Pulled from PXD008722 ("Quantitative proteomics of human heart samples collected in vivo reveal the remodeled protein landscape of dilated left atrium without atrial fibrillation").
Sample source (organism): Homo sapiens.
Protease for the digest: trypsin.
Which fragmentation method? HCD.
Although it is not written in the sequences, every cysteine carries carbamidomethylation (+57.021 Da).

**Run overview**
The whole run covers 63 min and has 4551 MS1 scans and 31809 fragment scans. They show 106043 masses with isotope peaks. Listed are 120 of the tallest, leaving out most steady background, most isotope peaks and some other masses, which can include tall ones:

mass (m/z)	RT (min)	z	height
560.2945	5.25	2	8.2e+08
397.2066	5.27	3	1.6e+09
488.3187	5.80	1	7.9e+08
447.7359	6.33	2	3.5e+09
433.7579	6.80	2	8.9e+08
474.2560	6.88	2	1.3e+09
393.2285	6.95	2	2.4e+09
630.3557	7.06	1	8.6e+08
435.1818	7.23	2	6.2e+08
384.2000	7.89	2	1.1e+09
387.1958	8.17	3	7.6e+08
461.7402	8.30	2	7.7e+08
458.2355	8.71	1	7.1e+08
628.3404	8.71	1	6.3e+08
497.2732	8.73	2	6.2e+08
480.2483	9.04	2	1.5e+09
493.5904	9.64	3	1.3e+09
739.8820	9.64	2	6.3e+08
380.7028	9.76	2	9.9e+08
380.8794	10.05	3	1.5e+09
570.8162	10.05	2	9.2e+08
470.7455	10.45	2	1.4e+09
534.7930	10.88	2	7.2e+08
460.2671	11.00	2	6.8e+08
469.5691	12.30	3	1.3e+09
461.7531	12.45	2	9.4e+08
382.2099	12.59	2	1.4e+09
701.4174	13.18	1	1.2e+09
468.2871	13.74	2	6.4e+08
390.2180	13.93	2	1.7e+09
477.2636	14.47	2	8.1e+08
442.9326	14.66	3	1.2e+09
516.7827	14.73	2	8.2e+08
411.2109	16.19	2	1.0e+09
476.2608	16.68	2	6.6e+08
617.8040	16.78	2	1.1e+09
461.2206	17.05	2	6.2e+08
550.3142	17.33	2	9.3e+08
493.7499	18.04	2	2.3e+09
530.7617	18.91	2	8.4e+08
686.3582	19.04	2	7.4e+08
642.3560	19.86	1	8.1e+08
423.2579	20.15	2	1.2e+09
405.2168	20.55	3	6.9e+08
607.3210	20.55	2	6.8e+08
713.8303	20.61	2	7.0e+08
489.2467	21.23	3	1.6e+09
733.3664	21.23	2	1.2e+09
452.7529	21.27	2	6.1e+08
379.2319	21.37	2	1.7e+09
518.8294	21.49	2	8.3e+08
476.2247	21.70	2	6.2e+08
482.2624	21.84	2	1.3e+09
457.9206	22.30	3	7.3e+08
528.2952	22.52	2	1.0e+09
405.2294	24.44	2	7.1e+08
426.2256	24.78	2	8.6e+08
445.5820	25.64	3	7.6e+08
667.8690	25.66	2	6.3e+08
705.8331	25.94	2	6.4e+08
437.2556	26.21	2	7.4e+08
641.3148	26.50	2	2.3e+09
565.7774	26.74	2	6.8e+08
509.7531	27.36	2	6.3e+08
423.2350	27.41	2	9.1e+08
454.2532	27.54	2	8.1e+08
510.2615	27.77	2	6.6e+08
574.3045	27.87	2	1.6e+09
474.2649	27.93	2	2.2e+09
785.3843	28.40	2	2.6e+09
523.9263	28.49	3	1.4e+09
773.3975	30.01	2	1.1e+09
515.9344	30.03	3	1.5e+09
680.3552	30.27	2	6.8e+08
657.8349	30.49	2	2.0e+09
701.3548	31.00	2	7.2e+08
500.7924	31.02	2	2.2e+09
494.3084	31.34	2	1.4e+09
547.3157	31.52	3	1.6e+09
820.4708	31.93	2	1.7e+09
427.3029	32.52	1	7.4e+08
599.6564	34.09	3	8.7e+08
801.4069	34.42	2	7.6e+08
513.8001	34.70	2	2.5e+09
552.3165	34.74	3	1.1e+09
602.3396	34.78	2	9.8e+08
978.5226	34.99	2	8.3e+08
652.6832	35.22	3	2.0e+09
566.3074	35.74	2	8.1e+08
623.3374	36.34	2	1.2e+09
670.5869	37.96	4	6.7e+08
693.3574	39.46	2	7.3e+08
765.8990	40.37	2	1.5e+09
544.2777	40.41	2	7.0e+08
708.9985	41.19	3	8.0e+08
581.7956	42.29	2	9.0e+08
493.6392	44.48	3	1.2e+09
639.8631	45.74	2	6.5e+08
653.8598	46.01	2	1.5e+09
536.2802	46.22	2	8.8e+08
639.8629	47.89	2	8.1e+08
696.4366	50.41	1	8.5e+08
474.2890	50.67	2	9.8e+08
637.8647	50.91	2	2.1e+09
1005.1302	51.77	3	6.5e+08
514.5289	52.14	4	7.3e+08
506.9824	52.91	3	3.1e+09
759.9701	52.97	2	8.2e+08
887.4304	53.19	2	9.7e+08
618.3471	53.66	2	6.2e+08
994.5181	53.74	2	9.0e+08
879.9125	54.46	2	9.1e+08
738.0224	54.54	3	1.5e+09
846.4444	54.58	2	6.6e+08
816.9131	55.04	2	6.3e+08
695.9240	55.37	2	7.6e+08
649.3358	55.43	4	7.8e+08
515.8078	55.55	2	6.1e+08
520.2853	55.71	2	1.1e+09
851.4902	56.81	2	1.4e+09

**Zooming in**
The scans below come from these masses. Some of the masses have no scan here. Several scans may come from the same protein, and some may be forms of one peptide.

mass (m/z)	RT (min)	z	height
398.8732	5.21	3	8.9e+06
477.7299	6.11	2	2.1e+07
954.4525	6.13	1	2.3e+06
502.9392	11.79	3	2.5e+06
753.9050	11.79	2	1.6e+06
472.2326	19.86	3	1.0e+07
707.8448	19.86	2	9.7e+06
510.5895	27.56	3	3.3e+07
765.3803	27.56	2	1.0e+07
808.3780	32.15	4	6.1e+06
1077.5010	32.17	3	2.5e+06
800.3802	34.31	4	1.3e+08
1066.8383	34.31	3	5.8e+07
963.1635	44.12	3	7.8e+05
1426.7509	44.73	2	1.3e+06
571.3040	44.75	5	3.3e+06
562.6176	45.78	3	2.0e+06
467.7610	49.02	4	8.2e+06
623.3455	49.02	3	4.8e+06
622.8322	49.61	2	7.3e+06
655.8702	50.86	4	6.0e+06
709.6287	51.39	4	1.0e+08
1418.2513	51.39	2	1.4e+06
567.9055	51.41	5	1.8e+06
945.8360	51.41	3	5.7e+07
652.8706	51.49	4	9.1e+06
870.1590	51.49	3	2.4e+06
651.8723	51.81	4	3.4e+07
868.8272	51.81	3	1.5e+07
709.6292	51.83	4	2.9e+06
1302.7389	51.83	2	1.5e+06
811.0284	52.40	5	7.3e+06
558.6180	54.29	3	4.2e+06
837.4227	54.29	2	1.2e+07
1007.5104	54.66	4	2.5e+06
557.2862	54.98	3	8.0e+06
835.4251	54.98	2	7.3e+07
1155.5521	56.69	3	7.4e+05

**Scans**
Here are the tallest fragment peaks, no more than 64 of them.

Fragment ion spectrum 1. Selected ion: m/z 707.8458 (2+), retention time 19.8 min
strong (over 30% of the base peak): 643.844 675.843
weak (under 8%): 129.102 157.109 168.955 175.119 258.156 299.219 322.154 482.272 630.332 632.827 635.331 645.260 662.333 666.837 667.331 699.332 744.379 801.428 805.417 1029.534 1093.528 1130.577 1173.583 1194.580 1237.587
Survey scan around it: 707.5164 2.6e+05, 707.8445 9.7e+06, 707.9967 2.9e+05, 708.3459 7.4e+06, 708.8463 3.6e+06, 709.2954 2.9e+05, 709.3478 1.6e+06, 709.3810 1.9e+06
Suggested sequence: RM[Oxidation]IEGVVYEM[Oxidation]R
ID confidence: fairly confident
Fragment annotation:
y1-H2O: 157.109
y1: 175.119
y2-CH4SO: 258.156
y2: 322.154
b4-CH4SO: 482.272
precursor-CH4SO²⁺: 675.843
precursor-NH3²⁺: 699.332
b7: 801.428
y7-CH4SO: 805.417
b9-CH4SO: 1029.534
b9: 1093.528
y10-CH4SO: 1194.580

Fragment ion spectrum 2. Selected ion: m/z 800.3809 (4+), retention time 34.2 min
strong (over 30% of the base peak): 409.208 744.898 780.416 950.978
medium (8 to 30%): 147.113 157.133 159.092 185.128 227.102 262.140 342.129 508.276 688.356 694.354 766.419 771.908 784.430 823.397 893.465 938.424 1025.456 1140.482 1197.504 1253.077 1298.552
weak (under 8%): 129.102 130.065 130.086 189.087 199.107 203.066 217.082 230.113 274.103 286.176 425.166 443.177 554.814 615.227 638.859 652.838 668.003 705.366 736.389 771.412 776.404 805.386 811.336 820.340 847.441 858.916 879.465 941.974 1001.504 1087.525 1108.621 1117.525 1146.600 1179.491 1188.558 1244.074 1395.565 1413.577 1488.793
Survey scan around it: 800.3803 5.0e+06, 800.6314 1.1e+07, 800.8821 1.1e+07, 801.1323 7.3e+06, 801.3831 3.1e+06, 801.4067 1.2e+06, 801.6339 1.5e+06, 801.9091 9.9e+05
Suggested sequence: AITQGNKAPARPAPDAPEDTGDSDEWVFDK
ID confidence: confident
Fragment annotation:
y1-H2O: 129.102
y1-NH3: 130.086
y1: 147.113
a2: 157.133
imm. W: 159.092
b2: 185.128
int(DT-CO): 189.087
int(PE-CO): 199.107
int(DS): 203.066
int(DT): 217.082
int(PE): 227.102
int(TQ): 230.113
y2: 262.140
int(DTG): 274.103
b3: 286.176
int(PED): 342.129
y3: 409.208
int(PEDT): 443.177
y4: 508.276
b11²⁺: 554.814
int(PEDTGD): 615.227
b13²⁺: 638.859
b20³⁺: 668.003
y5: 694.354
b15-NH3²⁺: 736.389
b15²⁺: 744.898
b8-H2O: 766.419
b16-H2O²⁺: 771.412
b16-NH3²⁺: 771.908
b16²⁺: 780.416
b8: 784.430
y6-H2O: 805.386
y14-H2O²⁺: 811.336
y14²⁺: 820.340
y6: 823.397
b18²⁺: 893.465
y7: 938.424
b19-H2O²⁺: 941.974
b19²⁺: 950.978
b20²⁺: 1001.504
y8: 1025.456
b22²⁺: 1087.525
b11: 1108.621
y9: 1140.482
y10-H2O: 1179.491
b24²⁺: 1188.558
y10: 1197.504
b25-H2O²⁺: 1244.074
b25²⁺: 1253.077
y11: 1298.552
y12-H2O: 1395.565
y12: 1413.577
b15: 1488.793

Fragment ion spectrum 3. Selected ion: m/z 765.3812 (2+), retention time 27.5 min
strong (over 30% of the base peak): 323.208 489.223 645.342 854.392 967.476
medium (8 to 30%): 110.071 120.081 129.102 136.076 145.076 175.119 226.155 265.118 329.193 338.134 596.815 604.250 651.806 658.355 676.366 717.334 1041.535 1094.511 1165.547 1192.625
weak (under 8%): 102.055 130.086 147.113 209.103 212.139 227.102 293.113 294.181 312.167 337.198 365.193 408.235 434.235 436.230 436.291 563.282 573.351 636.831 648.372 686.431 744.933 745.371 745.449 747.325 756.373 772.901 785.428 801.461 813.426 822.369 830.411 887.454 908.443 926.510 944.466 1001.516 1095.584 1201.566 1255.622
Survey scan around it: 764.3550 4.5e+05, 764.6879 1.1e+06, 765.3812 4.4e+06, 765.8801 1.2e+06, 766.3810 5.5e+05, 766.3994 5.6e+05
Suggested sequence: [Gln->pyro-Glu]-QEPPKIHLDCPGR
ID confidence: confident
Fragment annotation:
imm. E: 102.055
imm. H: 110.071
y1: 175.119
int(PK): 226.155
int(EP): 227.102
y3-NH3: 312.167
int(PPK): 323.208
y3: 329.193
b3: 338.134
int(PPKI): 436.291
y4: 489.223
b5: 563.282
int(PPKIH): 573.351
y10²⁺: 596.815
y5: 604.250
y11-NH3²⁺: 636.831
y11²⁺: 645.342
a6: 648.372
b6-H2O: 658.355
b6: 676.366
int(PPKIHL): 686.431
y6: 717.334
precursor-H2O²⁺: 756.373
a7: 785.428
b7: 813.426
y7: 854.392
b8: 926.510
y8: 967.476
b9: 1041.535
y10: 1192.625
b10: 1201.566

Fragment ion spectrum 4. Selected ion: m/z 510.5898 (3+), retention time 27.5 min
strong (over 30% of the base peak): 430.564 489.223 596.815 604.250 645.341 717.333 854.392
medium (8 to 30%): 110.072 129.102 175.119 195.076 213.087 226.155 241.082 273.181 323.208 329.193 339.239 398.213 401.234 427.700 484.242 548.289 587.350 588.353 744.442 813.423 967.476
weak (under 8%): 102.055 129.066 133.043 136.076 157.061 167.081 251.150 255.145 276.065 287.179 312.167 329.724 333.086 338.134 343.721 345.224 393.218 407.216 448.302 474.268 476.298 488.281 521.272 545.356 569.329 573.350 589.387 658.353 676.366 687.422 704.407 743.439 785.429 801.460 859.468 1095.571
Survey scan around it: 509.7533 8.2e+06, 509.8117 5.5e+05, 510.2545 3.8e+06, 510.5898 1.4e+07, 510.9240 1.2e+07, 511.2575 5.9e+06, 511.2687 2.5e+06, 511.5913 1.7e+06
Same neutral mass as scan 3, in a different charge state and at about the same time. The peaks in common include scan 3's y3, y4, y5, y6, y7, y8, y10²⁺ and y11²⁺.
Suggested sequence: [Gln->pyro-Glu]-QEPPKIHLDCPGR
ID confidence: confident
Fragment annotation:
imm. E: 102.055
imm. H: 110.072
imm. C(cam): 133.043
y1: 175.119
a2: 213.087
int(PK): 226.155
b2: 241.082
int(IH): 251.150
int(DC): 276.065
y3-NH3: 312.167
int(PPK): 323.208
y3: 329.193
b3: 338.134
int(PKI): 339.239
b7-H2O²⁺: 398.213
b7²⁺: 407.216
y7²⁺: 427.700
y11³⁺: 430.564
int(PKIH): 476.298
y8²⁺: 484.242
y4: 489.223
b9²⁺: 521.272
y9²⁺: 548.289
int(PPKIH): 573.350
y10²⁺: 596.815
y5: 604.250
y11²⁺: 645.341
b6-H2O: 658.353
b6: 676.366
int(PKIHLD): 704.407
y6: 717.333
a7: 785.429
b7: 813.423
y7: 854.392
y8: 967.476
y9: 1095.571

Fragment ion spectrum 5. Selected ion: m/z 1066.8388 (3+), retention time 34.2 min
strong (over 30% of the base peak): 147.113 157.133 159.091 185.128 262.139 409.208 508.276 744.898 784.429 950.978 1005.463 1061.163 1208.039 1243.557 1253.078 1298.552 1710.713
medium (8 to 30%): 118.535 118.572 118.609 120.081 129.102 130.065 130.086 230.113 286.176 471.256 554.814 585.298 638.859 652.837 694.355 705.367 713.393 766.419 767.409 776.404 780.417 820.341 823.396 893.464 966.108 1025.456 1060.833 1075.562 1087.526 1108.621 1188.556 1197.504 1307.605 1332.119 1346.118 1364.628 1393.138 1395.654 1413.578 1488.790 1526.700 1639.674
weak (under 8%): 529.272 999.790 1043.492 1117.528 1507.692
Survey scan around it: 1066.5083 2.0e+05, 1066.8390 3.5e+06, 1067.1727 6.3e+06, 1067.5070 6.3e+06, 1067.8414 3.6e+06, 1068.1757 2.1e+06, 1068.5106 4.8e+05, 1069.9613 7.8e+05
The same neutral mass as scan 2, in a different charge state and at about the same time. Shared peaks include that scan's y4, y5, y6, y8, y10, y11, y12 and y14²⁺.
Suggested sequence: AITQGNKAPARPAPDAPEDTGDSDEWVFDK
ID confidence: confident
Fragment annotation:
imm. F: 120.081
y1-H2O: 129.102
y1-NH3: 130.086
y1: 147.113
a2: 157.133
imm. W: 159.091
b2: 185.128
int(TQ): 230.113
y2: 262.139
b3: 286.176
y3: 409.208
b5: 471.256
y4: 508.276
b11²⁺: 554.814
b6: 585.298
b13²⁺: 638.859
y5: 694.355
b7: 713.393
b15²⁺: 744.898
b8-H2O: 766.419
b8-NH3: 767.409
b16²⁺: 780.417
b8: 784.429
y14²⁺: 820.341
y6: 823.396
b18²⁺: 893.464
b19²⁺: 950.978
y28³⁺: 1005.463
y8: 1025.456
precursor-H2O³⁺: 1060.833
precursor-NH3³⁺: 1061.163
b22²⁺: 1087.526
b11: 1108.621
b24²⁺: 1188.556
y10: 1197.504
y22²⁺: 1208.039
y23²⁺: 1243.557
b25²⁺: 1253.078
y11: 1298.552
y24²⁺: 1307.605
b26²⁺: 1346.118
y25²⁺: 1364.628
y26²⁺: 1393.138
b27²⁺: 1395.654
y12: 1413.578
b15: 1488.790
y28²⁺: 1507.692
b29²⁺: 1526.700
y14: 1639.674
y15: 1710.713

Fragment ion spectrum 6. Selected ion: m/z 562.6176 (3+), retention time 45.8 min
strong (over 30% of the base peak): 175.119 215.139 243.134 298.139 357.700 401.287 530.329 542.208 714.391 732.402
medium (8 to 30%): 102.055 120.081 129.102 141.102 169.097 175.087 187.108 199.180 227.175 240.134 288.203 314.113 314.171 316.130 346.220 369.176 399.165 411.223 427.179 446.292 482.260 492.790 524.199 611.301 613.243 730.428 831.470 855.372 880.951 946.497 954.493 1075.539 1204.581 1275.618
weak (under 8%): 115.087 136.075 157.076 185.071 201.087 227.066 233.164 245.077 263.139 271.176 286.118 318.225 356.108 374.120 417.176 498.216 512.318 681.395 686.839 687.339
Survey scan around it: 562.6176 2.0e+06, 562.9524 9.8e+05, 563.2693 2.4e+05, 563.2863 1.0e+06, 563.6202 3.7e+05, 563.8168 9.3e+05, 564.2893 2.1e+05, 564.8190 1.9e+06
Suggested sequence: LEAPAEEDVW[Oxidation]EILR
ID confidence: fairly confident
Fragment annotation:
imm. E: 102.055
int(AP-CO): 141.102
int(AP): 169.097
y1: 175.119
int(IL-CO): 199.180
int(EA): 201.087
a2: 215.139
int(ED-H2O): 227.066
int(IL): 227.175
int(APA): 240.134
b2: 243.134
int(ED): 245.077
y2-NH3: 271.176
y2: 288.203
int(EAP): 298.139
b3: 314.171
int(EED-H2O): 356.108
y5-H2O²⁺: 357.700
int(EAPA): 369.176
int(EED): 374.120
y3: 401.287
b4: 411.223
int(DVW[Oxidation]): 417.176
int(PAEE): 427.179
b5: 482.260
y4-H2O: 512.318
y4: 530.329
int(PAEED): 542.208
b6: 611.301
y11²⁺: 686.839
y11²⁺ isotope: 687.339
y5-H2O: 714.391
y5: 732.402
y6: 831.470
b8: 855.372
y7: 946.497
y8: 1075.539
y9: 1204.581
y10: 1275.618

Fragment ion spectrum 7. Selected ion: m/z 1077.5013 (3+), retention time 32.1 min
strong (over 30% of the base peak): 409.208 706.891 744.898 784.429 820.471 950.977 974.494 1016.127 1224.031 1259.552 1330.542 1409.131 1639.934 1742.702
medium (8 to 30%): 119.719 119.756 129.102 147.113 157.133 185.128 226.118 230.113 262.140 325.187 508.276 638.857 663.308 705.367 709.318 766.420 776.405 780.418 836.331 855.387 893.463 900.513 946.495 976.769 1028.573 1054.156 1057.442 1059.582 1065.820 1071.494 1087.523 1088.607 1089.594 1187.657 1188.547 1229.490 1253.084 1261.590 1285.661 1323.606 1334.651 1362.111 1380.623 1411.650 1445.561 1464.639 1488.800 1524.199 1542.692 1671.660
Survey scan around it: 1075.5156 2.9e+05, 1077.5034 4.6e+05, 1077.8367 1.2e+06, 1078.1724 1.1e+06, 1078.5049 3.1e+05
Compared with scan 5, this peptide measures about 31.99 Da heavier. Recurring here: scan 5's b19²⁺, b22²⁺, b24²⁺, b25²⁺, y1, y2, y3 and y4. Moved by the same mass, divided by the ion's charge: that scan's b26²⁺ to 1362.111, b27²⁺ to 1411.650, b29²⁺ to 1542.692, y6 to 855.387, y8 to 1057.442.
Suggested sequence: AITQGNKAPARPAPDAPEDTGDSDEW[Dioxidation]VFDK
ID confidence: fairly confident
Fragment annotation:
y1-H2O: 129.102
y1: 147.113
a2: 157.133
b2: 185.128
int(TQ): 230.113
y2: 262.140
y3: 409.208
y4: 508.276
b13²⁺: 638.857
y5-NH3: 709.318
b15²⁺: 744.898
b8-H2O: 766.420
b16²⁺: 780.418
b8: 784.429
y14²⁺: 836.331
y6: 855.387
b18²⁺: 893.463
b19²⁺: 950.977
y28³⁺: 1016.127
y8: 1057.442
precursor-H2O³⁺: 1071.494
b22²⁺: 1087.523
b12-H2O: 1187.657
b24²⁺: 1188.547
y22²⁺: 1224.031
y10: 1229.490
b25²⁺: 1253.084
y23²⁺: 1259.552
y24²⁺: 1323.606
y11: 1330.542
b26²⁺: 1362.111
y25²⁺: 1380.623
y26²⁺: 1409.131
b27²⁺: 1411.650
y12: 1445.561
y27-NH3²⁺: 1464.639
b15: 1488.800
b29²⁺: 1542.692
y14: 1671.660
y15: 1742.702

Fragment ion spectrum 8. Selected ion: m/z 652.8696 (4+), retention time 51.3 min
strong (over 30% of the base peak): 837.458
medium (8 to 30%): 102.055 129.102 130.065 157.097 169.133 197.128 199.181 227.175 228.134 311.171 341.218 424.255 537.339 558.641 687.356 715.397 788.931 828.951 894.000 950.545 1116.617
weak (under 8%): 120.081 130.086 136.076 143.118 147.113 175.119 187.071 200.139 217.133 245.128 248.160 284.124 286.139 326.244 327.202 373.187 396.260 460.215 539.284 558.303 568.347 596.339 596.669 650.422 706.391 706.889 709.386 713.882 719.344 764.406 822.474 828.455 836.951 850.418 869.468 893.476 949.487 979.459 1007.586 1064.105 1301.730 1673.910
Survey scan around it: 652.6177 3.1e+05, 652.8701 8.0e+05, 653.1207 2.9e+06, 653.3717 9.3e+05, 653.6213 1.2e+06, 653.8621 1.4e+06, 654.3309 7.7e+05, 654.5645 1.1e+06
Suggested sequence: VGEPVNLLIPFQGKPRPQVTW[Trp->Kynurenin]TK
ID confidence: fairly confident
Fragment annotation:
imm. E: 102.055
imm. F: 120.081
a2: 129.102
y1-NH3: 130.086
y1: 147.113
b2: 157.097
int(PV-CO): 169.133
int(GE): 187.071
int(PV): 197.128
int(LL-CO): 199.181
int(NL-CO): 200.139
int(PF-CO): 217.133
int(LL): 227.175
int(NL): 228.134
int(PF): 245.128
y2: 248.160
int(GEP): 284.124
b3: 286.139
int(PVN): 311.171
int(VNL): 327.202
int(NLL): 341.218
int(PFQ): 373.187
int(PVNL): 424.255
int(PVNLL): 537.339
y4: 539.284
int(PFQGK): 558.303
y14³⁺: 558.641
y15³⁺: 596.339
y15³⁺ isotope: 596.669
int(PVNLLI): 650.422
y12-H2O²⁺: 706.391
y12-NH3²⁺: 706.889
b7: 709.386
y12²⁺: 715.397
y13²⁺: 788.931
b8: 822.474
y14-H2O²⁺: 828.455
y14-NH3²⁺: 828.951
y14²⁺: 837.458
y15²⁺: 894.000
y16²⁺: 950.545
y18²⁺: 1064.105
y9: 1116.617
y11: 1301.730
y14: 1673.910

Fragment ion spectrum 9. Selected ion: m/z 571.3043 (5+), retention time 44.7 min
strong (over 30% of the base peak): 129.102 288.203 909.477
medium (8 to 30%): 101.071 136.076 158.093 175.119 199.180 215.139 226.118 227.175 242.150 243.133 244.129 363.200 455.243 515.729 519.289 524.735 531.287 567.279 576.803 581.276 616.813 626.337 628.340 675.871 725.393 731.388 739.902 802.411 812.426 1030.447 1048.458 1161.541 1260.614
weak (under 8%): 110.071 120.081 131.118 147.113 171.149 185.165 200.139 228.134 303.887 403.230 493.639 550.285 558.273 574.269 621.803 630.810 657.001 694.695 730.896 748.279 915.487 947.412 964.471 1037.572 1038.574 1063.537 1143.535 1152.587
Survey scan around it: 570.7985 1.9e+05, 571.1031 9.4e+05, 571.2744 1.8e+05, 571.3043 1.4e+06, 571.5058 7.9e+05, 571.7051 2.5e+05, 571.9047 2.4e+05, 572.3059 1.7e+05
Suggested sequence: IENM[Oxidation]EDKATLVLQVVDKPSPPQDLR selected as M+1
ID confidence: confident
Fragment annotation:
imm. Q: 101.071
y1-NH3: 158.093
y1: 175.119
int(KA): 200.139
a2: 215.139
int(PQ): 226.118
int(QV): 228.134
int(LQ): 242.150
b2: 243.133
int(DK): 244.129
y2: 288.203
y6²⁺: 363.200
y3: 403.230
y8²⁺: 455.243
b9-H2O²⁺: 515.729
y9²⁺: 519.289
b9²⁺: 524.735
y4: 531.287
y10²⁺: 576.803
b10²⁺: 581.276
b11-H2O²⁺: 621.803
y11²⁺: 626.337
y5: 628.340
b11²⁺: 630.810
y12²⁺: 675.871
y6: 725.393
y13-H2O²⁺: 730.896
y13-NH3²⁺: 731.388
y13²⁺: 739.902
b6: 748.279
y7: 812.426
y8: 909.477
b8: 947.412
b9-H2O: 1030.447
y9: 1037.572
y9 isotope: 1038.574
b9: 1048.458
b10-H2O: 1143.535
b10: 1161.541
b11: 1260.614

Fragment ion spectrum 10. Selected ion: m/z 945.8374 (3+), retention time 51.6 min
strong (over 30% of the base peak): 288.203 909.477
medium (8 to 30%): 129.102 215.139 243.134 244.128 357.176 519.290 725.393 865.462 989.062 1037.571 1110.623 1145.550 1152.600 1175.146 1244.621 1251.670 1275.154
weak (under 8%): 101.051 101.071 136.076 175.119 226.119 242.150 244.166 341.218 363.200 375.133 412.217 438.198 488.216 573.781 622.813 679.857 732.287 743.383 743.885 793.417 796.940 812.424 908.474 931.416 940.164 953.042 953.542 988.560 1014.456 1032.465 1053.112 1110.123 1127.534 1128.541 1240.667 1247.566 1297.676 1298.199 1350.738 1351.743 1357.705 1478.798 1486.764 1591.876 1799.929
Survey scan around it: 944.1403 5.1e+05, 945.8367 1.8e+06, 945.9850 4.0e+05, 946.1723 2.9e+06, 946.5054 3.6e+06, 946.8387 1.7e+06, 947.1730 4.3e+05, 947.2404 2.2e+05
Suggested sequence: IENMEDKATLVLQVVDKPSPPQDLR
ID confidence: confident
Fragment annotation:
imm. Q: 101.071
y1: 175.119
a2: 215.139
int(PQ): 226.119
int(LQ): 242.150
b2: 243.134
int(DK): 244.128
y2: 288.203
int(VLQ): 341.218
b3: 357.176
y6²⁺: 363.200
int(ENM): 375.133
int(PPQD): 438.198
b4: 488.216
y9²⁺: 519.290
b11²⁺: 622.813
y6: 725.393
b6: 732.287
b13²⁺: 743.383
b13²⁺ isotope: 743.885
y7: 812.424
y8: 909.477
b8: 931.416
precursor-NH3³⁺: 940.164
y17²⁺: 953.042
y18²⁺: 988.560
y18²⁺ isotope: 989.062
b9-H2O: 1014.456
b9: 1032.465
y9: 1037.571
y20²⁺: 1110.123
y20²⁺ isotope: 1110.623
b10-H2O: 1127.534
b10-H2O isotope: 1128.541
b10: 1145.550
y10: 1152.600
b11: 1244.621
y11: 1251.670
y12: 1350.738
y12 isotope: 1351.743
b12: 1357.705
y13: 1478.798
y14: 1591.876

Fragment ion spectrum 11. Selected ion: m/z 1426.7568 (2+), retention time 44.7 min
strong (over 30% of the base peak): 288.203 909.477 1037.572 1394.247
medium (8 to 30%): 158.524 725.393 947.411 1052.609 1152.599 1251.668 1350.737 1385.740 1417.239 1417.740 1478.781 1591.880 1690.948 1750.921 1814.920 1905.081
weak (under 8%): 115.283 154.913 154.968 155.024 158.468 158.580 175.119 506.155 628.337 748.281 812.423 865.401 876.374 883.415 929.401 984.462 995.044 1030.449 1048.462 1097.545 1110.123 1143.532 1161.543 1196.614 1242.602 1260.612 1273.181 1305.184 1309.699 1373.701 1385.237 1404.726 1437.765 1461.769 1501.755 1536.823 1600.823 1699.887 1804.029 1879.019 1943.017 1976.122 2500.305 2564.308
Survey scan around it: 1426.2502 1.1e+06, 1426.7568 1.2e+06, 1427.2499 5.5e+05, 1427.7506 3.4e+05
Suggested sequence: IENM[Oxidation]EDKATLVLQVVDKPSPPQDLR selected as M+1
ID confidence: fairly confident
Fragment annotation:
y1: 175.119
y2: 288.203
int(NM[Oxidation]ED): 506.155
y5: 628.337
y6: 725.393
b6: 748.281
y7: 812.423
b7: 876.374
b8-CH4SO: 883.415
y8: 909.477
b8-H2O: 929.401
b8: 947.411
b9-CH4SO: 984.462
b9-H2O: 1030.449
y9: 1037.572
b9: 1048.462
y19²⁺: 1052.609
b10-CH4SO: 1097.545
y20²⁺: 1110.123
b10-H2O: 1143.532
y10: 1152.599
b10: 1161.543
b11-CH4SO: 1196.614
b11-H2O: 1242.602
y11: 1251.668
b11: 1260.612
y23-CH4SO²⁺: 1273.181
y23²⁺: 1305.184
b12-CH4SO: 1309.699
y12: 1350.737
b12: 1373.701
precursor-CH4SO²⁺: 1394.247
precursor-H2O²⁺: 1417.239
precursor-NH3²⁺: 1417.740
b13-CH4SO: 1437.765
y13-NH3: 1461.769
y13: 1478.781
b13: 1501.755
b14-CH4SO: 1536.823
y14: 1591.880
b14: 1600.823
y15: 1690.948
b15: 1699.887
b16-CH4SO: 1750.921
y16: 1804.029
b16: 1814.920
b17-CH4SO: 1879.019
y17: 1905.081
b17: 1943.017
y18: 1976.122
b23-CH4SO: 2500.305
b23: 2564.308

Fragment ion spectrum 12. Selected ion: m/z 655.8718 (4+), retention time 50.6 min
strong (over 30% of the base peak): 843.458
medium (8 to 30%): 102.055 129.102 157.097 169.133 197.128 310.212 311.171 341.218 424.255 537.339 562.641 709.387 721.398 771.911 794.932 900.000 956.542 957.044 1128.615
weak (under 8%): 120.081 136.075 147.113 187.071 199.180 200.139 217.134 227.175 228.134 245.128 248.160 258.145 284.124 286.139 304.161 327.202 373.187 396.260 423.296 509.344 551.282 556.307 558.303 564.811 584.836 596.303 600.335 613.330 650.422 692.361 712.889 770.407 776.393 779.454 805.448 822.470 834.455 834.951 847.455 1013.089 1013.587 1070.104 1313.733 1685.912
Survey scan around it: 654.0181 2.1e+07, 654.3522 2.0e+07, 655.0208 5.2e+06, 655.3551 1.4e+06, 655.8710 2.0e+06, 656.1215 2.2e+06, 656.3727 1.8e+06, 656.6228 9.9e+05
Compared with scan 8, the neutral mass is about 12.01 Da heavier. The peaks in common include scan 8's b2, b3, b7, b8, y1 and y2. Moved by the same mass, divided by the ion's charge: that scan's y4 to 551.282, y9 to 1128.615, y11 to 1313.733, y12²⁺ to 721.398, y13²⁺ to 794.932.
Suggested sequence: VGEPVNLLIPFQGKPRPQVTW[Oxidation]TK
ID confidence: leaning
Fragment annotation:
imm. E: 102.055
imm. F: 120.081
a2: 129.102
y1: 147.113
b2: 157.097
int(PV-CO): 169.133
int(GE): 187.071
int(PV): 197.128
int(LL-CO): 199.180
int(NL-CO): 200.139
int(PF-CO): 217.134
int(LL): 227.175
int(NL): 228.134
int(PF): 245.128
y2: 248.160
a3: 258.145
int(GEP): 284.124
b3: 286.139
int(PVN): 311.171
int(VNL): 327.202
int(NLL): 341.218
int(PFQ): 373.187
int(PVNL): 424.255
int(PVNLL): 537.339
y4: 551.282
int(PFQGK): 558.303
y14³⁺: 562.641
y9²⁺: 564.811
b6: 596.303
y15³⁺: 600.335
int(PVNLLI): 650.422
b7-NH3: 692.361
b7: 709.387
y12-NH3²⁺: 712.889
y12²⁺: 721.398
y13²⁺: 794.932
b8-NH3: 805.448
b8: 822.470
y14-H2O²⁺: 834.455
y14-NH3²⁺: 834.951
y14²⁺: 843.458
y15²⁺: 900.000
y16²⁺: 956.542
y16²⁺ isotope: 957.044
y17²⁺: 1013.089
y17²⁺ isotope: 1013.587
y18²⁺: 1070.104
y9: 1128.615
y11: 1313.733
y14: 1685.912

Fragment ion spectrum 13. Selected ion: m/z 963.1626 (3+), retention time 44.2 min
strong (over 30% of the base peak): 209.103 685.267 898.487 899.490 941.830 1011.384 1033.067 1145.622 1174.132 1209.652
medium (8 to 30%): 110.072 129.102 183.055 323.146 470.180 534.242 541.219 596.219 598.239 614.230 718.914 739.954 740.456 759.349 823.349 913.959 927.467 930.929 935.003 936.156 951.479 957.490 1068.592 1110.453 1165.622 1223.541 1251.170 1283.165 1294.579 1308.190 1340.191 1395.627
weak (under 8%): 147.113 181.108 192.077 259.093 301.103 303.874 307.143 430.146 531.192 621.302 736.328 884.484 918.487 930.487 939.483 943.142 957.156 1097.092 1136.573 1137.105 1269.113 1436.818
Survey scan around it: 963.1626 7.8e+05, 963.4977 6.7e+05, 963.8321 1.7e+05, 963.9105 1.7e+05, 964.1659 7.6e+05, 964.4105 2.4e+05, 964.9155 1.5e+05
Suggested sequence: AHNM[Oxidation]AGPGAPVTTTEPVTVQ[Deamidated]EILQRPR
ID confidence: tentative
Next best: AHNM[Oxidation]AGPGAPVTTTEPVTVQEILQ[Deamidated]RPR - doubtful
The peaks do not settle the modification site.
Fragment annotation under the best match:
imm. H: 110.072
a2: 181.108
b2: 209.103
int(Q[Deamidated]E): 259.093
b3: 323.146
b4: 470.180
b6-CH4SO: 534.242
b5: 541.219
b6: 598.239
y12²⁺: 718.914
b9-CH4SO: 759.349
b9: 823.349
y15²⁺: 884.484
y16²⁺: 935.003
y26³⁺: 939.483
precursor-CH4SO³⁺: 941.830
precursor-H2O³⁺: 957.156
precursor-NH3³⁺: 957.490
y18²⁺: 1033.067
y19²⁺: 1068.592
y20²⁺: 1097.092
y21-NH3²⁺: 1137.105
y21²⁺: 1145.622
y22-NH3²⁺: 1165.622
y22²⁺: 1174.132
y23²⁺: 1209.652
y24-CH4SO²⁺: 1251.170
y24²⁺: 1283.165
y25-CH4SO²⁺: 1308.190
y25²⁺: 1340.191
y12: 1436.818

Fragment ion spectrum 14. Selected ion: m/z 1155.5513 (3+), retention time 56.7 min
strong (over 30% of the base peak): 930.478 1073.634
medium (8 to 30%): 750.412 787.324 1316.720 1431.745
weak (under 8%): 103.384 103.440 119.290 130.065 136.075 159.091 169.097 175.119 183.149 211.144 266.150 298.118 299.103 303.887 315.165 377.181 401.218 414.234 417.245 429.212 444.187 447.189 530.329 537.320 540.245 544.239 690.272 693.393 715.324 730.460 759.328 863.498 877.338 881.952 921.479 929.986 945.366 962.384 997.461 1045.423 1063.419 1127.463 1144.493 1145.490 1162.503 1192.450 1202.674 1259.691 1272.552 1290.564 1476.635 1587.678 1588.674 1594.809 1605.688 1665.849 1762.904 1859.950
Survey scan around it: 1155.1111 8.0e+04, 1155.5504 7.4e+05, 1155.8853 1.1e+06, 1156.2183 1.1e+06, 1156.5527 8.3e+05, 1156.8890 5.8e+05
Suggested sequence: ISNVGEDSCTVQWEPPAYDGGQ[Deamidated]PILGYILER
ID confidence: confident
Fragment annotation:
imm. Y: 136.075
imm. W: 159.091
int(PA): 169.097
y1: 175.119
int(PI-CO): 183.149
int(PI): 211.144
int(PPA): 266.150
b3: 315.165
b4: 414.234
y3: 417.245
int(PPAY): 429.212
int(QWE): 444.187
int(PAYD): 447.189
y4: 530.329
y9²⁺: 537.320
int(PPAYD): 544.239
y5: 693.393
b7: 715.324
y6: 750.412
y7: 863.498
y16²⁺: 881.952
y17-H2O²⁺: 921.479
y17²⁺: 930.478
b9-NH3: 945.366
b9: 962.384
b10-H2O: 1045.423
y9: 1073.634
b11-H2O: 1144.493
b11-H2O isotope: 1145.490
b11: 1162.503
y10: 1202.674
y11: 1259.691
b12-H2O: 1272.552
b12: 1290.564
y12: 1316.720
y13: 1431.745
b13: 1476.635
b14-H2O: 1587.678
b14-H2O isotope: 1588.674
y14: 1594.809
b14: 1605.688
y15: 1665.849
y16: 1762.904
y17: 1859.950

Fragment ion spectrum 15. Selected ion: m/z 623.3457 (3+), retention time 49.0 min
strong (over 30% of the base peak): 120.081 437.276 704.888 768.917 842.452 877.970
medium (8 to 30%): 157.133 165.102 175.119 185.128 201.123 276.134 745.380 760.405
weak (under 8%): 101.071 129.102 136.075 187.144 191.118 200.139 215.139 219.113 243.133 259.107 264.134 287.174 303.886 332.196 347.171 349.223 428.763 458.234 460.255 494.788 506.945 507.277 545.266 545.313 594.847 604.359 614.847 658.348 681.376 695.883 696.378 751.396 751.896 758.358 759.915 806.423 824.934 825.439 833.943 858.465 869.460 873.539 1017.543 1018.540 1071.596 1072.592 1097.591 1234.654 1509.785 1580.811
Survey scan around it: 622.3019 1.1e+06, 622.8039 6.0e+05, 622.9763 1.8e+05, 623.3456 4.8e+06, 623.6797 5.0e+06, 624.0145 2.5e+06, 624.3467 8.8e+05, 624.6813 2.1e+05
Suggested sequence: IAFQYGVTDLRGMLKR
ID confidence: confident
Fragment annotation:
imm. Q: 101.071
imm. F: 120.081
imm. Y: 136.075
a2: 157.133
y1: 175.119
b2: 185.128
int(AF-CO): 191.118
y3-NH3²⁺: 200.139
int(VT): 201.123
int(AF): 219.113
int(FQ): 276.134
b3: 332.196
int(AFQ): 347.171
y7-NH3²⁺: 428.763
y7²⁺: 437.276
b4: 460.255
y8²⁺: 494.788
y9²⁺: 545.313
y10²⁺: 594.847
y5: 604.359
y11-NH3²⁺: 614.847
y12-H2O²⁺: 695.883
y12-NH3²⁺: 696.378
y12²⁺: 704.888
y13-H2O²⁺: 759.915
y13-NH3²⁺: 760.405
y13²⁺: 768.917
y14-NH3²⁺: 833.943
y14²⁺: 842.452
y15-NH3²⁺: 869.460
y7: 873.539
y15²⁺: 877.970
y9-NH3: 1072.592

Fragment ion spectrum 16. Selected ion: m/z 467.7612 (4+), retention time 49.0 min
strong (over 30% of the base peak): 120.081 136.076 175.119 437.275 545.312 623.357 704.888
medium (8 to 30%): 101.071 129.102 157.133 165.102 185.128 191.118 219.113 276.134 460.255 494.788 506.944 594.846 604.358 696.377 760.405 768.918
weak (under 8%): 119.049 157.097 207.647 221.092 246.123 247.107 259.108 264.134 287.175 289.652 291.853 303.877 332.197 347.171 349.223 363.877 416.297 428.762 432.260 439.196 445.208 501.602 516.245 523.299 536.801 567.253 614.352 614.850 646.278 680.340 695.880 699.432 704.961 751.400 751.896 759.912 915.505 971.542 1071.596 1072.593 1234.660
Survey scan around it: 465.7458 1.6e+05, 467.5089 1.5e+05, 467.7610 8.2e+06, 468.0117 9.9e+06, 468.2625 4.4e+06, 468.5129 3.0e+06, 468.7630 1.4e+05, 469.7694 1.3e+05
Same neutral mass as scan 15, at another charge and at about the same time. The peaks in common include scan 15's y1, y5, y7²⁺, y8²⁺, y9²⁺, y10²⁺, y12²⁺ and y13²⁺.
Suggested sequence: IAFQYGVTDLRGMLKR
ID confidence: confident
Fragment annotation:
imm. Q: 101.071
imm. F: 120.081
int(GV-CO): 129.102
imm. Y: 136.076
int(GV): 157.097
a2: 157.133
y1: 175.119
b2: 185.128
int(AF-CO): 191.118
int(AF): 219.113
int(YG): 221.092
int(FQ): 276.134
y7³⁺: 291.853
b3: 332.197
int(AFQ): 347.171
y9³⁺: 363.877
y3: 416.297
y7-NH3²⁺: 428.762
a4: 432.260
y7²⁺: 437.275
int(FQY): 439.196
b4: 460.255
y8²⁺: 494.788
y9-NH3²⁺: 536.801
y9²⁺: 545.312
y10²⁺: 594.846
y5: 604.358
y11-H2O²⁺: 614.352
y11-NH3²⁺: 614.850
y11²⁺: 623.357
b6: 680.340
y12-H2O²⁺: 695.880
y12-NH3²⁺: 696.377
y12²⁺: 704.888
y13-H2O²⁺: 759.912
y13-NH3²⁺: 760.405
y13²⁺: 768.918
y8-NH3: 971.542
y9-NH3: 1072.593

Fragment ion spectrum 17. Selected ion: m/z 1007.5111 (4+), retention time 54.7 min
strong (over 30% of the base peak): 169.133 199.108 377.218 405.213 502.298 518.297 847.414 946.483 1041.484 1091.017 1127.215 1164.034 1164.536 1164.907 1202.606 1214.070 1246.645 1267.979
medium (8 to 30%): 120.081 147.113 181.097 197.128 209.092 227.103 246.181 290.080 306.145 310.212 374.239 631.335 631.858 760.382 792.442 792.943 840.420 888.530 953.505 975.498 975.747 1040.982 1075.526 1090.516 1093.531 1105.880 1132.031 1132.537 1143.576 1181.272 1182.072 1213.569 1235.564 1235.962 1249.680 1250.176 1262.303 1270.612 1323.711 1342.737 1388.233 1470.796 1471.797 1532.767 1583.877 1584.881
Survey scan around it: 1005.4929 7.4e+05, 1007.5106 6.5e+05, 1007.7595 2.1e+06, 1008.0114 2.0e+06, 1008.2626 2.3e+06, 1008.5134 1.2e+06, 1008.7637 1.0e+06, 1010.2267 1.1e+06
Suggested sequence: EPPVLITRPLEDQLVM[Oxidation]VGQRVEFECEVSEEGAQVK
ID confidence: fairly confident
Fragment annotation:
imm. F: 120.081
y1: 147.113
int(PV-CO): 169.133
int(PV): 197.128
a2: 199.108
b2-H2O: 209.092
b2: 227.103
y2: 246.181
int(EC): 290.080
b3-H2O: 306.145
int(PVL): 310.212
y3: 374.239
b4-H2O: 405.213
y5: 502.298
b5-H2O: 518.297
y6: 631.335
y7: 760.382
b14-H2O²⁺: 792.442
b14-H2O²⁺ isotope: 792.943
y8: 847.414
b8-H2O: 888.530
y9: 946.483
y18²⁺: 1040.982
y18²⁺ isotope: 1041.484
y10: 1075.526
y19²⁺: 1090.516
y19²⁺ isotope: 1091.017
y20-CH4SO²⁺: 1132.031
y20-CH4SO²⁺ isotope: 1132.537
y20²⁺: 1164.034
y20²⁺ isotope: 1164.536
y21²⁺: 1213.569
y21²⁺ isotope: 1214.070
y11: 1235.564
b22-H2O²⁺: 1249.680
b22-NH3²⁺: 1250.176
b23-NH3²⁺: 1323.711
b12-H2O: 1342.737
b24-NH3²⁺: 1388.233
b13-H2O: 1470.796
b13-H2O isotope: 1471.797
b26-NH3²⁺: 1532.767
b14-H2O: 1583.877
b14-H2O isotope: 1584.881

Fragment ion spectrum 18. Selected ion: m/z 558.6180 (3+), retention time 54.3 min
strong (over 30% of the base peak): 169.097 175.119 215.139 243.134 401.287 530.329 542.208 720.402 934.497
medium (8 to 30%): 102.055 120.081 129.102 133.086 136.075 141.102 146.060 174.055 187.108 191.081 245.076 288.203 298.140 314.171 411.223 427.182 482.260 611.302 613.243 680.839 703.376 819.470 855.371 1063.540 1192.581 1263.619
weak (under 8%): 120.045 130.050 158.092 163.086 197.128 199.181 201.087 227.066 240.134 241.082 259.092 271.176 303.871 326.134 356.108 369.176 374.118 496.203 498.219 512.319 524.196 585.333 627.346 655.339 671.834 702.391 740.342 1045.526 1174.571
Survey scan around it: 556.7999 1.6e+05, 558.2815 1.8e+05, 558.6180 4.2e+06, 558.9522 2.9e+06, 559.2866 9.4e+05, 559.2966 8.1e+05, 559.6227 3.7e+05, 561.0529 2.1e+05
Against scan 6, this peptide measures about 12.00 Da lighter. Recurring here: scan 6's b4, b5, b6, b8, y1, y2, y3 and y4. Shifted by that mass: that scan's y5 to 720.402, y6 to 819.470, y7 to 934.497, y8 to 1063.540, y9 to 1192.581.
Suggested sequence: LEAPAEEDVW[Trp->Kynurenin]EILR
ID confidence: fairly confident
Fragment annotation:
imm. E: 102.055
int(AP-CO): 141.102
y1-NH3: 158.092
int(AP): 169.097
y1: 175.119
int(EA): 201.087
a2: 215.139
int(ED-H2O): 227.066
int(APA): 240.134
int(EE-H2O): 241.082
b2: 243.134
int(ED): 245.076
int(EE): 259.092
y2-NH3: 271.176
y2: 288.203
int(EAP): 298.140
b3: 314.171
int(EED-H2O): 356.108
int(EAPA): 369.176
int(EED): 374.118
y3: 401.287
b4: 411.223
int(PAEE): 427.182
b5: 482.260
y4-H2O: 512.319
y4: 530.329
int(PAEED): 542.208
b6: 611.302
y11-H2O²⁺: 671.834
y11²⁺: 680.839
y5-H2O: 702.391
y5-NH3: 703.376
y5: 720.402
b7: 740.342
y6: 819.470
b8: 855.371
y7: 934.497
y8-H2O: 1045.526
y8: 1063.540
y9-H2O: 1174.571
y9: 1192.581
y10: 1263.619

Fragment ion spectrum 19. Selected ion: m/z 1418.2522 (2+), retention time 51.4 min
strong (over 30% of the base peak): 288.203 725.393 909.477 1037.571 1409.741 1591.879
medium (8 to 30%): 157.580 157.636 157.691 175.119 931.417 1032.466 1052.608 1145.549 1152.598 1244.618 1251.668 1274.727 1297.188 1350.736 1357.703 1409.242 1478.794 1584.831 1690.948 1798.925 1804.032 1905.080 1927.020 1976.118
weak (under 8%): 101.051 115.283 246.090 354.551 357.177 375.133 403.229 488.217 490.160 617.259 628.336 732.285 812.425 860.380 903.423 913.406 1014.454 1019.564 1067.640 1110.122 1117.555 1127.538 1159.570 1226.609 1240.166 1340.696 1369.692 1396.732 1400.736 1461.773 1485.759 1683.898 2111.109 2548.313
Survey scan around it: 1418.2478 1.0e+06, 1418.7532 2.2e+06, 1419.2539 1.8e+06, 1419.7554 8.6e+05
Same neutral mass as scan 10, at another charge and at about the same time. Shared peaks include that scan's y8, y9, y10, y11, y12, y13, y14 and y20²⁺.
Suggested sequence: IENMEDKATLVLQVVDKPSPPQDLR
ID confidence: confident
Fragment annotation:
y1: 175.119
int(NM): 246.090
y2: 288.203
b3: 357.177
int(ENM): 375.133
y3: 403.229
b4: 488.217
int(NMED): 490.160
b5: 617.259
y5: 628.336
y6: 725.393
b6: 732.285
y7: 812.425
b7: 860.380
a8: 903.423
y8: 909.477
b8-H2O: 913.406
b8: 931.417
b9-H2O: 1014.454
y9-H2O: 1019.564
b9: 1032.466
y9: 1037.571
y19²⁺: 1052.608
y20²⁺: 1110.122
a10: 1117.555
b10-H2O: 1127.538
b10: 1145.549
y10: 1152.598
b11-H2O: 1226.609
y22²⁺: 1240.166
b11: 1244.618
y11: 1251.668
y23²⁺: 1297.188
y12: 1350.736
b12: 1357.703
precursor-H2O²⁺: 1409.242
precursor-NH3²⁺: 1409.741
y13-NH3: 1461.773
y13: 1478.794
b13: 1485.759
b14: 1584.831
y14: 1591.879
b15: 1683.898
y15: 1690.948
b16: 1798.925
y16: 1804.032
y17: 1905.080
b17: 1927.020
y18: 1976.118
b19: 2111.109
b23: 2548.313

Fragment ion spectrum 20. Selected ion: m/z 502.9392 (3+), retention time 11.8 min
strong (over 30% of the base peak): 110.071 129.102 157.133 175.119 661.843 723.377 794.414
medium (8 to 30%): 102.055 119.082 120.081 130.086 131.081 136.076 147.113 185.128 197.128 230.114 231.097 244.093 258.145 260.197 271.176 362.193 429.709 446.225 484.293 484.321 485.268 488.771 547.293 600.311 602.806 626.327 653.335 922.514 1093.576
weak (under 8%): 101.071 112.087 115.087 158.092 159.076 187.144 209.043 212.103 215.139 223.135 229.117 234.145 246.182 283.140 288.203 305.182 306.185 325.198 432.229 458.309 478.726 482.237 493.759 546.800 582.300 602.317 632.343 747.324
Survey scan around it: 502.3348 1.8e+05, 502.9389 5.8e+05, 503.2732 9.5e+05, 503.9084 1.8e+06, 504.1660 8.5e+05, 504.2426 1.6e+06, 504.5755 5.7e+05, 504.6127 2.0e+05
Relative to scan 5, the neutral mass is about 1691.70 Da lighter. Shared peaks include scan 5's b2. Moved by the same mass, divided by the ion's charge: that scan's y22²⁺ to 362.193 (y7²⁺ here), y26²⁺ to 547.293 (y11²⁺ here), y28²⁺ to 661.843 (y13²⁺ here).
Suggested sequence: AITQGNKAPARPAPD
ID confidence: confident
Fragment annotation:
imm. Q: 101.071
imm. R-NH3: 112.087
a2: 157.133
b2: 185.128
int(IT-CO): 187.144
int(IT-H2O): 197.128
int(TQ-H2O): 212.103
int(IT): 215.139
int(TQ): 230.114
y2: 231.097
int(PAR): 325.198
y7²⁺: 362.193
y11²⁺: 547.293
y12-H2O²⁺: 602.317
y12-NH3²⁺: 602.806
y6: 626.327
y13-NH3²⁺: 653.335
y13²⁺: 661.843
y7: 723.377
y8: 794.414
y9: 922.514
y11: 1093.576

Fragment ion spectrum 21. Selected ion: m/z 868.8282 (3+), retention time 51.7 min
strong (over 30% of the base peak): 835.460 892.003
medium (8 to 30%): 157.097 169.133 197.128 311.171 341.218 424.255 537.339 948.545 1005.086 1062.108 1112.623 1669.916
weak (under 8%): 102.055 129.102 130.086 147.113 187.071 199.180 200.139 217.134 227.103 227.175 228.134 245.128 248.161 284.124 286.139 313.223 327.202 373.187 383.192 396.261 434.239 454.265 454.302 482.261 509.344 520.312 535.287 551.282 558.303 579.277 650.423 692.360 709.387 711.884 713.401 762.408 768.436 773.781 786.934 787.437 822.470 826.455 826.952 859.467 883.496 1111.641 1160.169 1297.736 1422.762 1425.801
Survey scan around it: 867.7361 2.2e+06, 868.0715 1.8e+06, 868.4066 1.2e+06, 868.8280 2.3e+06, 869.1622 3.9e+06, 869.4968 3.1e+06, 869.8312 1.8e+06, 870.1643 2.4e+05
Compared with scan 8, the neutral mass is about 3.99 Da lighter. Shared peaks include that scan's b2, b3, b7, b8, y1 and y2. Moved by the same mass, divided by the ion's charge: scan 8's y4 to 535.287, y9 to 1112.623, y11 to 1297.736, y12²⁺ to 713.401, y13²⁺ to 786.934.
Suggested sequence: VGEPVNLLIPFQGKPRPQVTWTK
ID confidence: confident
Fragment annotation:
imm. E: 102.055
a2: 129.102
y1-NH3: 130.086
y1: 147.113
b2: 157.097
int(PV-CO): 169.133
int(GE): 187.071
int(PV): 197.128
int(LL-CO): 199.180
int(NL-CO): 200.139
int(PF-CO): 217.134
int(EP): 227.103
int(LL): 227.175
int(NL): 228.134
int(PF): 245.128
y2: 248.161
int(GEP): 284.124
b3: 286.139
int(PVN): 311.171
int(VNL): 327.202
int(NLL): 341.218
int(PFQ): 373.187
b4: 383.192
int(PVNL): 424.255
y3: 434.239
a5: 454.265
int(NLLI): 454.302
b5: 482.261
y4: 535.287
int(PVNLL): 537.339
int(PFQGK): 558.303
b6-NH3: 579.277
int(PVNLLI): 650.423
b7-NH3: 692.360
b7: 709.387
y12²⁺: 713.401
y6: 762.408
y20³⁺: 773.781
y13²⁺: 786.934
y13²⁺ isotope: 787.437
b8: 822.470
y14-H2O²⁺: 826.455
y14-NH3²⁺: 826.952
y14²⁺: 835.460
y7: 859.467
y15-NH3²⁺: 883.496
y15²⁺: 892.003
y16²⁺: 948.545
y17²⁺: 1005.086
y18²⁺: 1062.108
y19²⁺: 1111.641
y9: 1112.623
y20²⁺: 1160.169
y11: 1297.736
y12: 1425.801
y14: 1669.916

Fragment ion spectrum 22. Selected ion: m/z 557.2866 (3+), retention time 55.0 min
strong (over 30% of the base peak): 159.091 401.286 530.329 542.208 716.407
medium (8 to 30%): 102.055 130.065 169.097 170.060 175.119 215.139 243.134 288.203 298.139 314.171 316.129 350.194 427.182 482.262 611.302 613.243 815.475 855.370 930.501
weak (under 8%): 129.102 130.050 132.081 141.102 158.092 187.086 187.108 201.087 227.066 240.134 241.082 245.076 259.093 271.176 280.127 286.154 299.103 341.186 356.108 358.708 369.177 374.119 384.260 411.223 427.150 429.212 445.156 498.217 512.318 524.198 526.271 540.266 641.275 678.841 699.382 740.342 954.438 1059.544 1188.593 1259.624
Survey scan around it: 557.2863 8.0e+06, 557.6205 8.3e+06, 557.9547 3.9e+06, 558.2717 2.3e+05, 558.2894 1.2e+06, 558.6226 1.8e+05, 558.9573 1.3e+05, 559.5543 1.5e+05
Relative to scan 18, this peptide measures about 3.99 Da lighter. The peaks in common include that scan's b5, b6, b7, b8, y1, y2, y3 and y4. Moved by the same mass: scan 18's y5 to 716.407, y6 to 815.475, y7 to 930.501, y8 to 1059.544, y9 to 1188.593.
Suggested sequence: LEAPAEEDVWEILR
ID confidence: confident
Fragment annotation:
imm. E: 102.055
int(AP-CO): 141.102
y1-NH3: 158.092
imm. W: 159.091
int(AP): 169.097
y1: 175.119
int(EA): 201.087
a2: 215.139
int(ED-H2O): 227.066
int(APA): 240.134
int(EE-H2O): 241.082
b2: 243.134
int(ED): 245.076
int(EE): 259.093
y2-NH3: 271.176
int(EAP-H2O): 280.127
int(VW): 286.154
y2: 288.203
int(EAP): 298.139
b3: 314.171
int(WE): 316.129
y5-NH3²⁺: 350.194
int(EED-H2O): 356.108
y5²⁺: 358.708
int(EAPA): 369.177
int(EED): 374.119
y3-NH3: 384.260
y3: 401.286
b4: 411.223
int(PAEE): 427.182
int(WEI): 429.212
int(AEED): 445.156
b5: 482.262
y4-H2O: 512.318
y4: 530.329
int(PAEED): 542.208
b6: 611.302
int(PAEEDV): 641.275
y11²⁺: 678.841
y5-NH3: 699.382
y5: 716.407
b7: 740.342
y6: 815.475
b8: 855.370
y7: 930.501
b9: 954.438
y8: 1059.544
y9: 1188.593
y10: 1259.624

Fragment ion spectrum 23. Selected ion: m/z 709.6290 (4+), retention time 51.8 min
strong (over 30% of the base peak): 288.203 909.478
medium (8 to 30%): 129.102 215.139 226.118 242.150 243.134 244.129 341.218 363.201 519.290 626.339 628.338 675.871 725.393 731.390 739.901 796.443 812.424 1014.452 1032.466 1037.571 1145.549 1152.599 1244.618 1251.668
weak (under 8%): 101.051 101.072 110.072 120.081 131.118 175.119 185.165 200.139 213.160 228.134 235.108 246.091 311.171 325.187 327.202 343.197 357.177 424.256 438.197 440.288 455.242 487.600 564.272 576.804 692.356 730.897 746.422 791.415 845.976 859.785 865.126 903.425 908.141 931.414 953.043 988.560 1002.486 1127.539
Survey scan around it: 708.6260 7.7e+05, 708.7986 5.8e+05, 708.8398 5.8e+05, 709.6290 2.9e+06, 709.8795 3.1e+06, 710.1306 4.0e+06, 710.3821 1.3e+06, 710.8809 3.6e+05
The same neutral mass as scan 19, in a different charge state and at about the same time. Shared peaks include that scan's y2, y5, y6, y7, y8, y9, y10 and y11.
Suggested sequence: IENMEDKATLVLQVVDKPSPPQDLR
ID confidence: confident
Fragment annotation:
imm. Q: 101.072
y1: 175.119
int(LV-CO): 185.165
int(KA): 200.139
int(LV): 213.160
a2: 215.139
int(PQ): 226.118
int(QV): 228.134
int(LQ): 242.150
b2: 243.134
int(DK): 244.129
int(NM): 246.091
y2: 288.203
int(QVV): 327.202
int(VLQ): 341.218
int(VDK): 343.197
b3: 357.177
y6²⁺: 363.201
int(PPQD): 438.197
int(VLQV): 440.288
y8²⁺: 455.242
y9²⁺: 519.290
b10-H2O²⁺: 564.272
y10²⁺: 576.804
y11²⁺: 626.339
y5: 628.338
y12²⁺: 675.871
y6: 725.393
y13-H2O²⁺: 730.897
y13-NH3²⁺: 731.390
y13²⁺: 739.901
y14²⁺: 796.443
y7: 812.424
y15²⁺: 845.976
y23³⁺: 865.126
a8: 903.425
y24³⁺: 908.141
y8: 909.478
b8: 931.414
y17²⁺: 953.043
y18²⁺: 988.560
b9-H2O: 1014.452
b9: 1032.466
y9: 1037.571
b10-H2O: 1127.539
b10: 1145.549
y10: 1152.599
b11: 1244.618
y11: 1251.668

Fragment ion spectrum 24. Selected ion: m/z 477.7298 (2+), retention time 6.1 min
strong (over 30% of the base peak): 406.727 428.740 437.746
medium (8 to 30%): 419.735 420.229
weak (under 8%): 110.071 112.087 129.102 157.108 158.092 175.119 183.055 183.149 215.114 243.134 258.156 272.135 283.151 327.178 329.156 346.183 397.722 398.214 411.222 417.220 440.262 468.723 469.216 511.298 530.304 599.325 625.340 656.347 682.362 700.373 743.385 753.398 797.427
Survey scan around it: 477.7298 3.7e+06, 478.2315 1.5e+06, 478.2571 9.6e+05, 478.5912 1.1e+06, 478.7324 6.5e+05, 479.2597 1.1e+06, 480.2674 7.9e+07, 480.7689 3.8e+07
Suggested sequence: RTS[Phospho]LAGGGR
ID confidence: confident
Fragment annotation:
imm. R-NH3: 112.087
y1-H2O: 157.108
y1-NH3: 158.092
y1: 175.119
y2-NH3: 215.114
b2: 258.156
y3-NH3: 272.135
b3-H3PO4: 327.178
y4-NH3: 329.156
y4: 346.183
y5: 417.220
precursor-H3PO4²⁺: 428.740
b4-H3PO4: 440.262
precursor-H2O²⁺: 468.723
precursor-NH3²⁺: 469.216
b5-H3PO4: 511.298
y6: 530.304
y7-H3PO4: 599.325
b7-H3PO4: 625.340
b8-H3PO4: 682.362
y8-H3PO4: 700.373

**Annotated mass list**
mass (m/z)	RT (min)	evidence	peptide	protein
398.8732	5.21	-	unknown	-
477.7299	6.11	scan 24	RTS[Phospho]LAGGGR	MYBPC3
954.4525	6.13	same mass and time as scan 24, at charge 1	RTS[Phospho]LAGGGR	MYBPC3
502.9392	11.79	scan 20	AITQGNKAPARPAPD	MYBPC3
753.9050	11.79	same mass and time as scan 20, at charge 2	AITQGNKAPARPAPD	MYBPC3
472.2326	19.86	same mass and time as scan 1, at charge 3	RM[Oxidation]IEGVVYEM[Oxidation]R	MYBPC3
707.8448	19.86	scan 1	RM[Oxidation]IEGVVYEM[Oxidation]R	MYBPC3
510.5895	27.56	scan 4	[Gln->pyro-Glu]-QEPPKIHLDCPGR	MYBPC3
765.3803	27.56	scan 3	[Gln->pyro-Glu]-QEPPKIHLDCPGR	MYBPC3
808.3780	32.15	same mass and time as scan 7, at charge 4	AITQGNKAPARPAPDAPEDTGDSDEW[Dioxidation]VFDK	MYBPC3
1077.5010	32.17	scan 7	AITQGNKAPARPAPDAPEDTGDSDEW[Dioxidation]VFDK	MYBPC3
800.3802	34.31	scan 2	AITQGNKAPARPAPDAPEDTGDSDEWVFDK	MYBPC3
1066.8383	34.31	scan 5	AITQGNKAPARPAPDAPEDTGDSDEWVFDK	MYBPC3
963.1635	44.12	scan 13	AHNM[Oxidation]AGPGAPVTTTEPVTVQ[Deamidated]EILQRPR (site uncertain)	MYBPC3
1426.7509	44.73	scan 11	IENM[Oxidation]EDKATLVLQVVDKPSPPQDLR selected as M+1	MYBPC3
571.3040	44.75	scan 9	IENM[Oxidation]EDKATLVLQVVDKPSPPQDLR selected as M+1	MYBPC3
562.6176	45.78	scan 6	LEAPAEEDVW[Oxidation]EILR	MYBPC3
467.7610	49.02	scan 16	IAFQYGVTDLRGMLKR	MYBPC3
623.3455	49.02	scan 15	IAFQYGVTDLRGMLKR	MYBPC3
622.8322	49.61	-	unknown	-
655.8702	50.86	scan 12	VGEPVNLLIPFQGKPRPQVTW[Oxidation]TK (uncertain)	MYBPC3, if the peptide is right
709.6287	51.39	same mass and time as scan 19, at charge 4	IENMEDKATLVLQVVDKPSPPQDLR	MYBPC3
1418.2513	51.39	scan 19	IENMEDKATLVLQVVDKPSPPQDLR	MYBPC3
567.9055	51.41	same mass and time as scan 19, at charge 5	IENMEDKATLVLQVVDKPSPPQDLR	MYBPC3
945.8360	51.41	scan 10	IENMEDKATLVLQVVDKPSPPQDLR	MYBPC3
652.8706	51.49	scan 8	VGEPVNLLIPFQGKPRPQVTW[Trp->Kynurenin]TK	MYBPC3
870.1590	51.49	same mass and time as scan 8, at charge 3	VGEPVNLLIPFQGKPRPQVTW[Trp->Kynurenin]TK	MYBPC3
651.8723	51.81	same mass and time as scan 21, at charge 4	VGEPVNLLIPFQGKPRPQVTWTK	MYBPC3
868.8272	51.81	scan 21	VGEPVNLLIPFQGKPRPQVTWTK	MYBPC3
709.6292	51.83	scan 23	IENMEDKATLVLQVVDKPSPPQDLR	MYBPC3
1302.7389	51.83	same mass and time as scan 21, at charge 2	VGEPVNLLIPFQGKPRPQVTWTK	MYBPC3
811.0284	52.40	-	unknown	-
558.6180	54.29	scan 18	LEAPAEEDVW[Trp->Kynurenin]EILR	MYBPC3
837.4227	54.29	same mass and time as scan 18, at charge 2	LEAPAEEDVW[Trp->Kynurenin]EILR	MYBPC3
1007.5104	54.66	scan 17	EPPVLITRPLEDQLVM[Oxidation]VGQRVEFECEVSEEGAQVK	MYBPC3
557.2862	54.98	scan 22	LEAPAEEDVWEILR	MYBPC3
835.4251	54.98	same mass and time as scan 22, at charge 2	LEAPAEEDVWEILR	MYBPC3
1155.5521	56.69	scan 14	ISNVGEDSCTVQWEPPAYDGGQ[Deamidated]PILGYILER	MYBPC3

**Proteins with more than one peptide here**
- Scans 1, 2, 3, 4, 5, 6, 7, 8, 9, 10, 11, 13, 14, 15, 16, 17, 18, 19, 20, 21, 22, 23 and 24: 12 peptides of Myosin-binding protein C, cardiac-type (MYBPC3, Q14896). These scans cover residues 273-281, 313-326, 336-351, 451-485, 642-654, 686-715, 780-810, 835-845, 946-972, 987-1009 and 1049-1073 of its 1274 residues. Scan 12 may belong here too.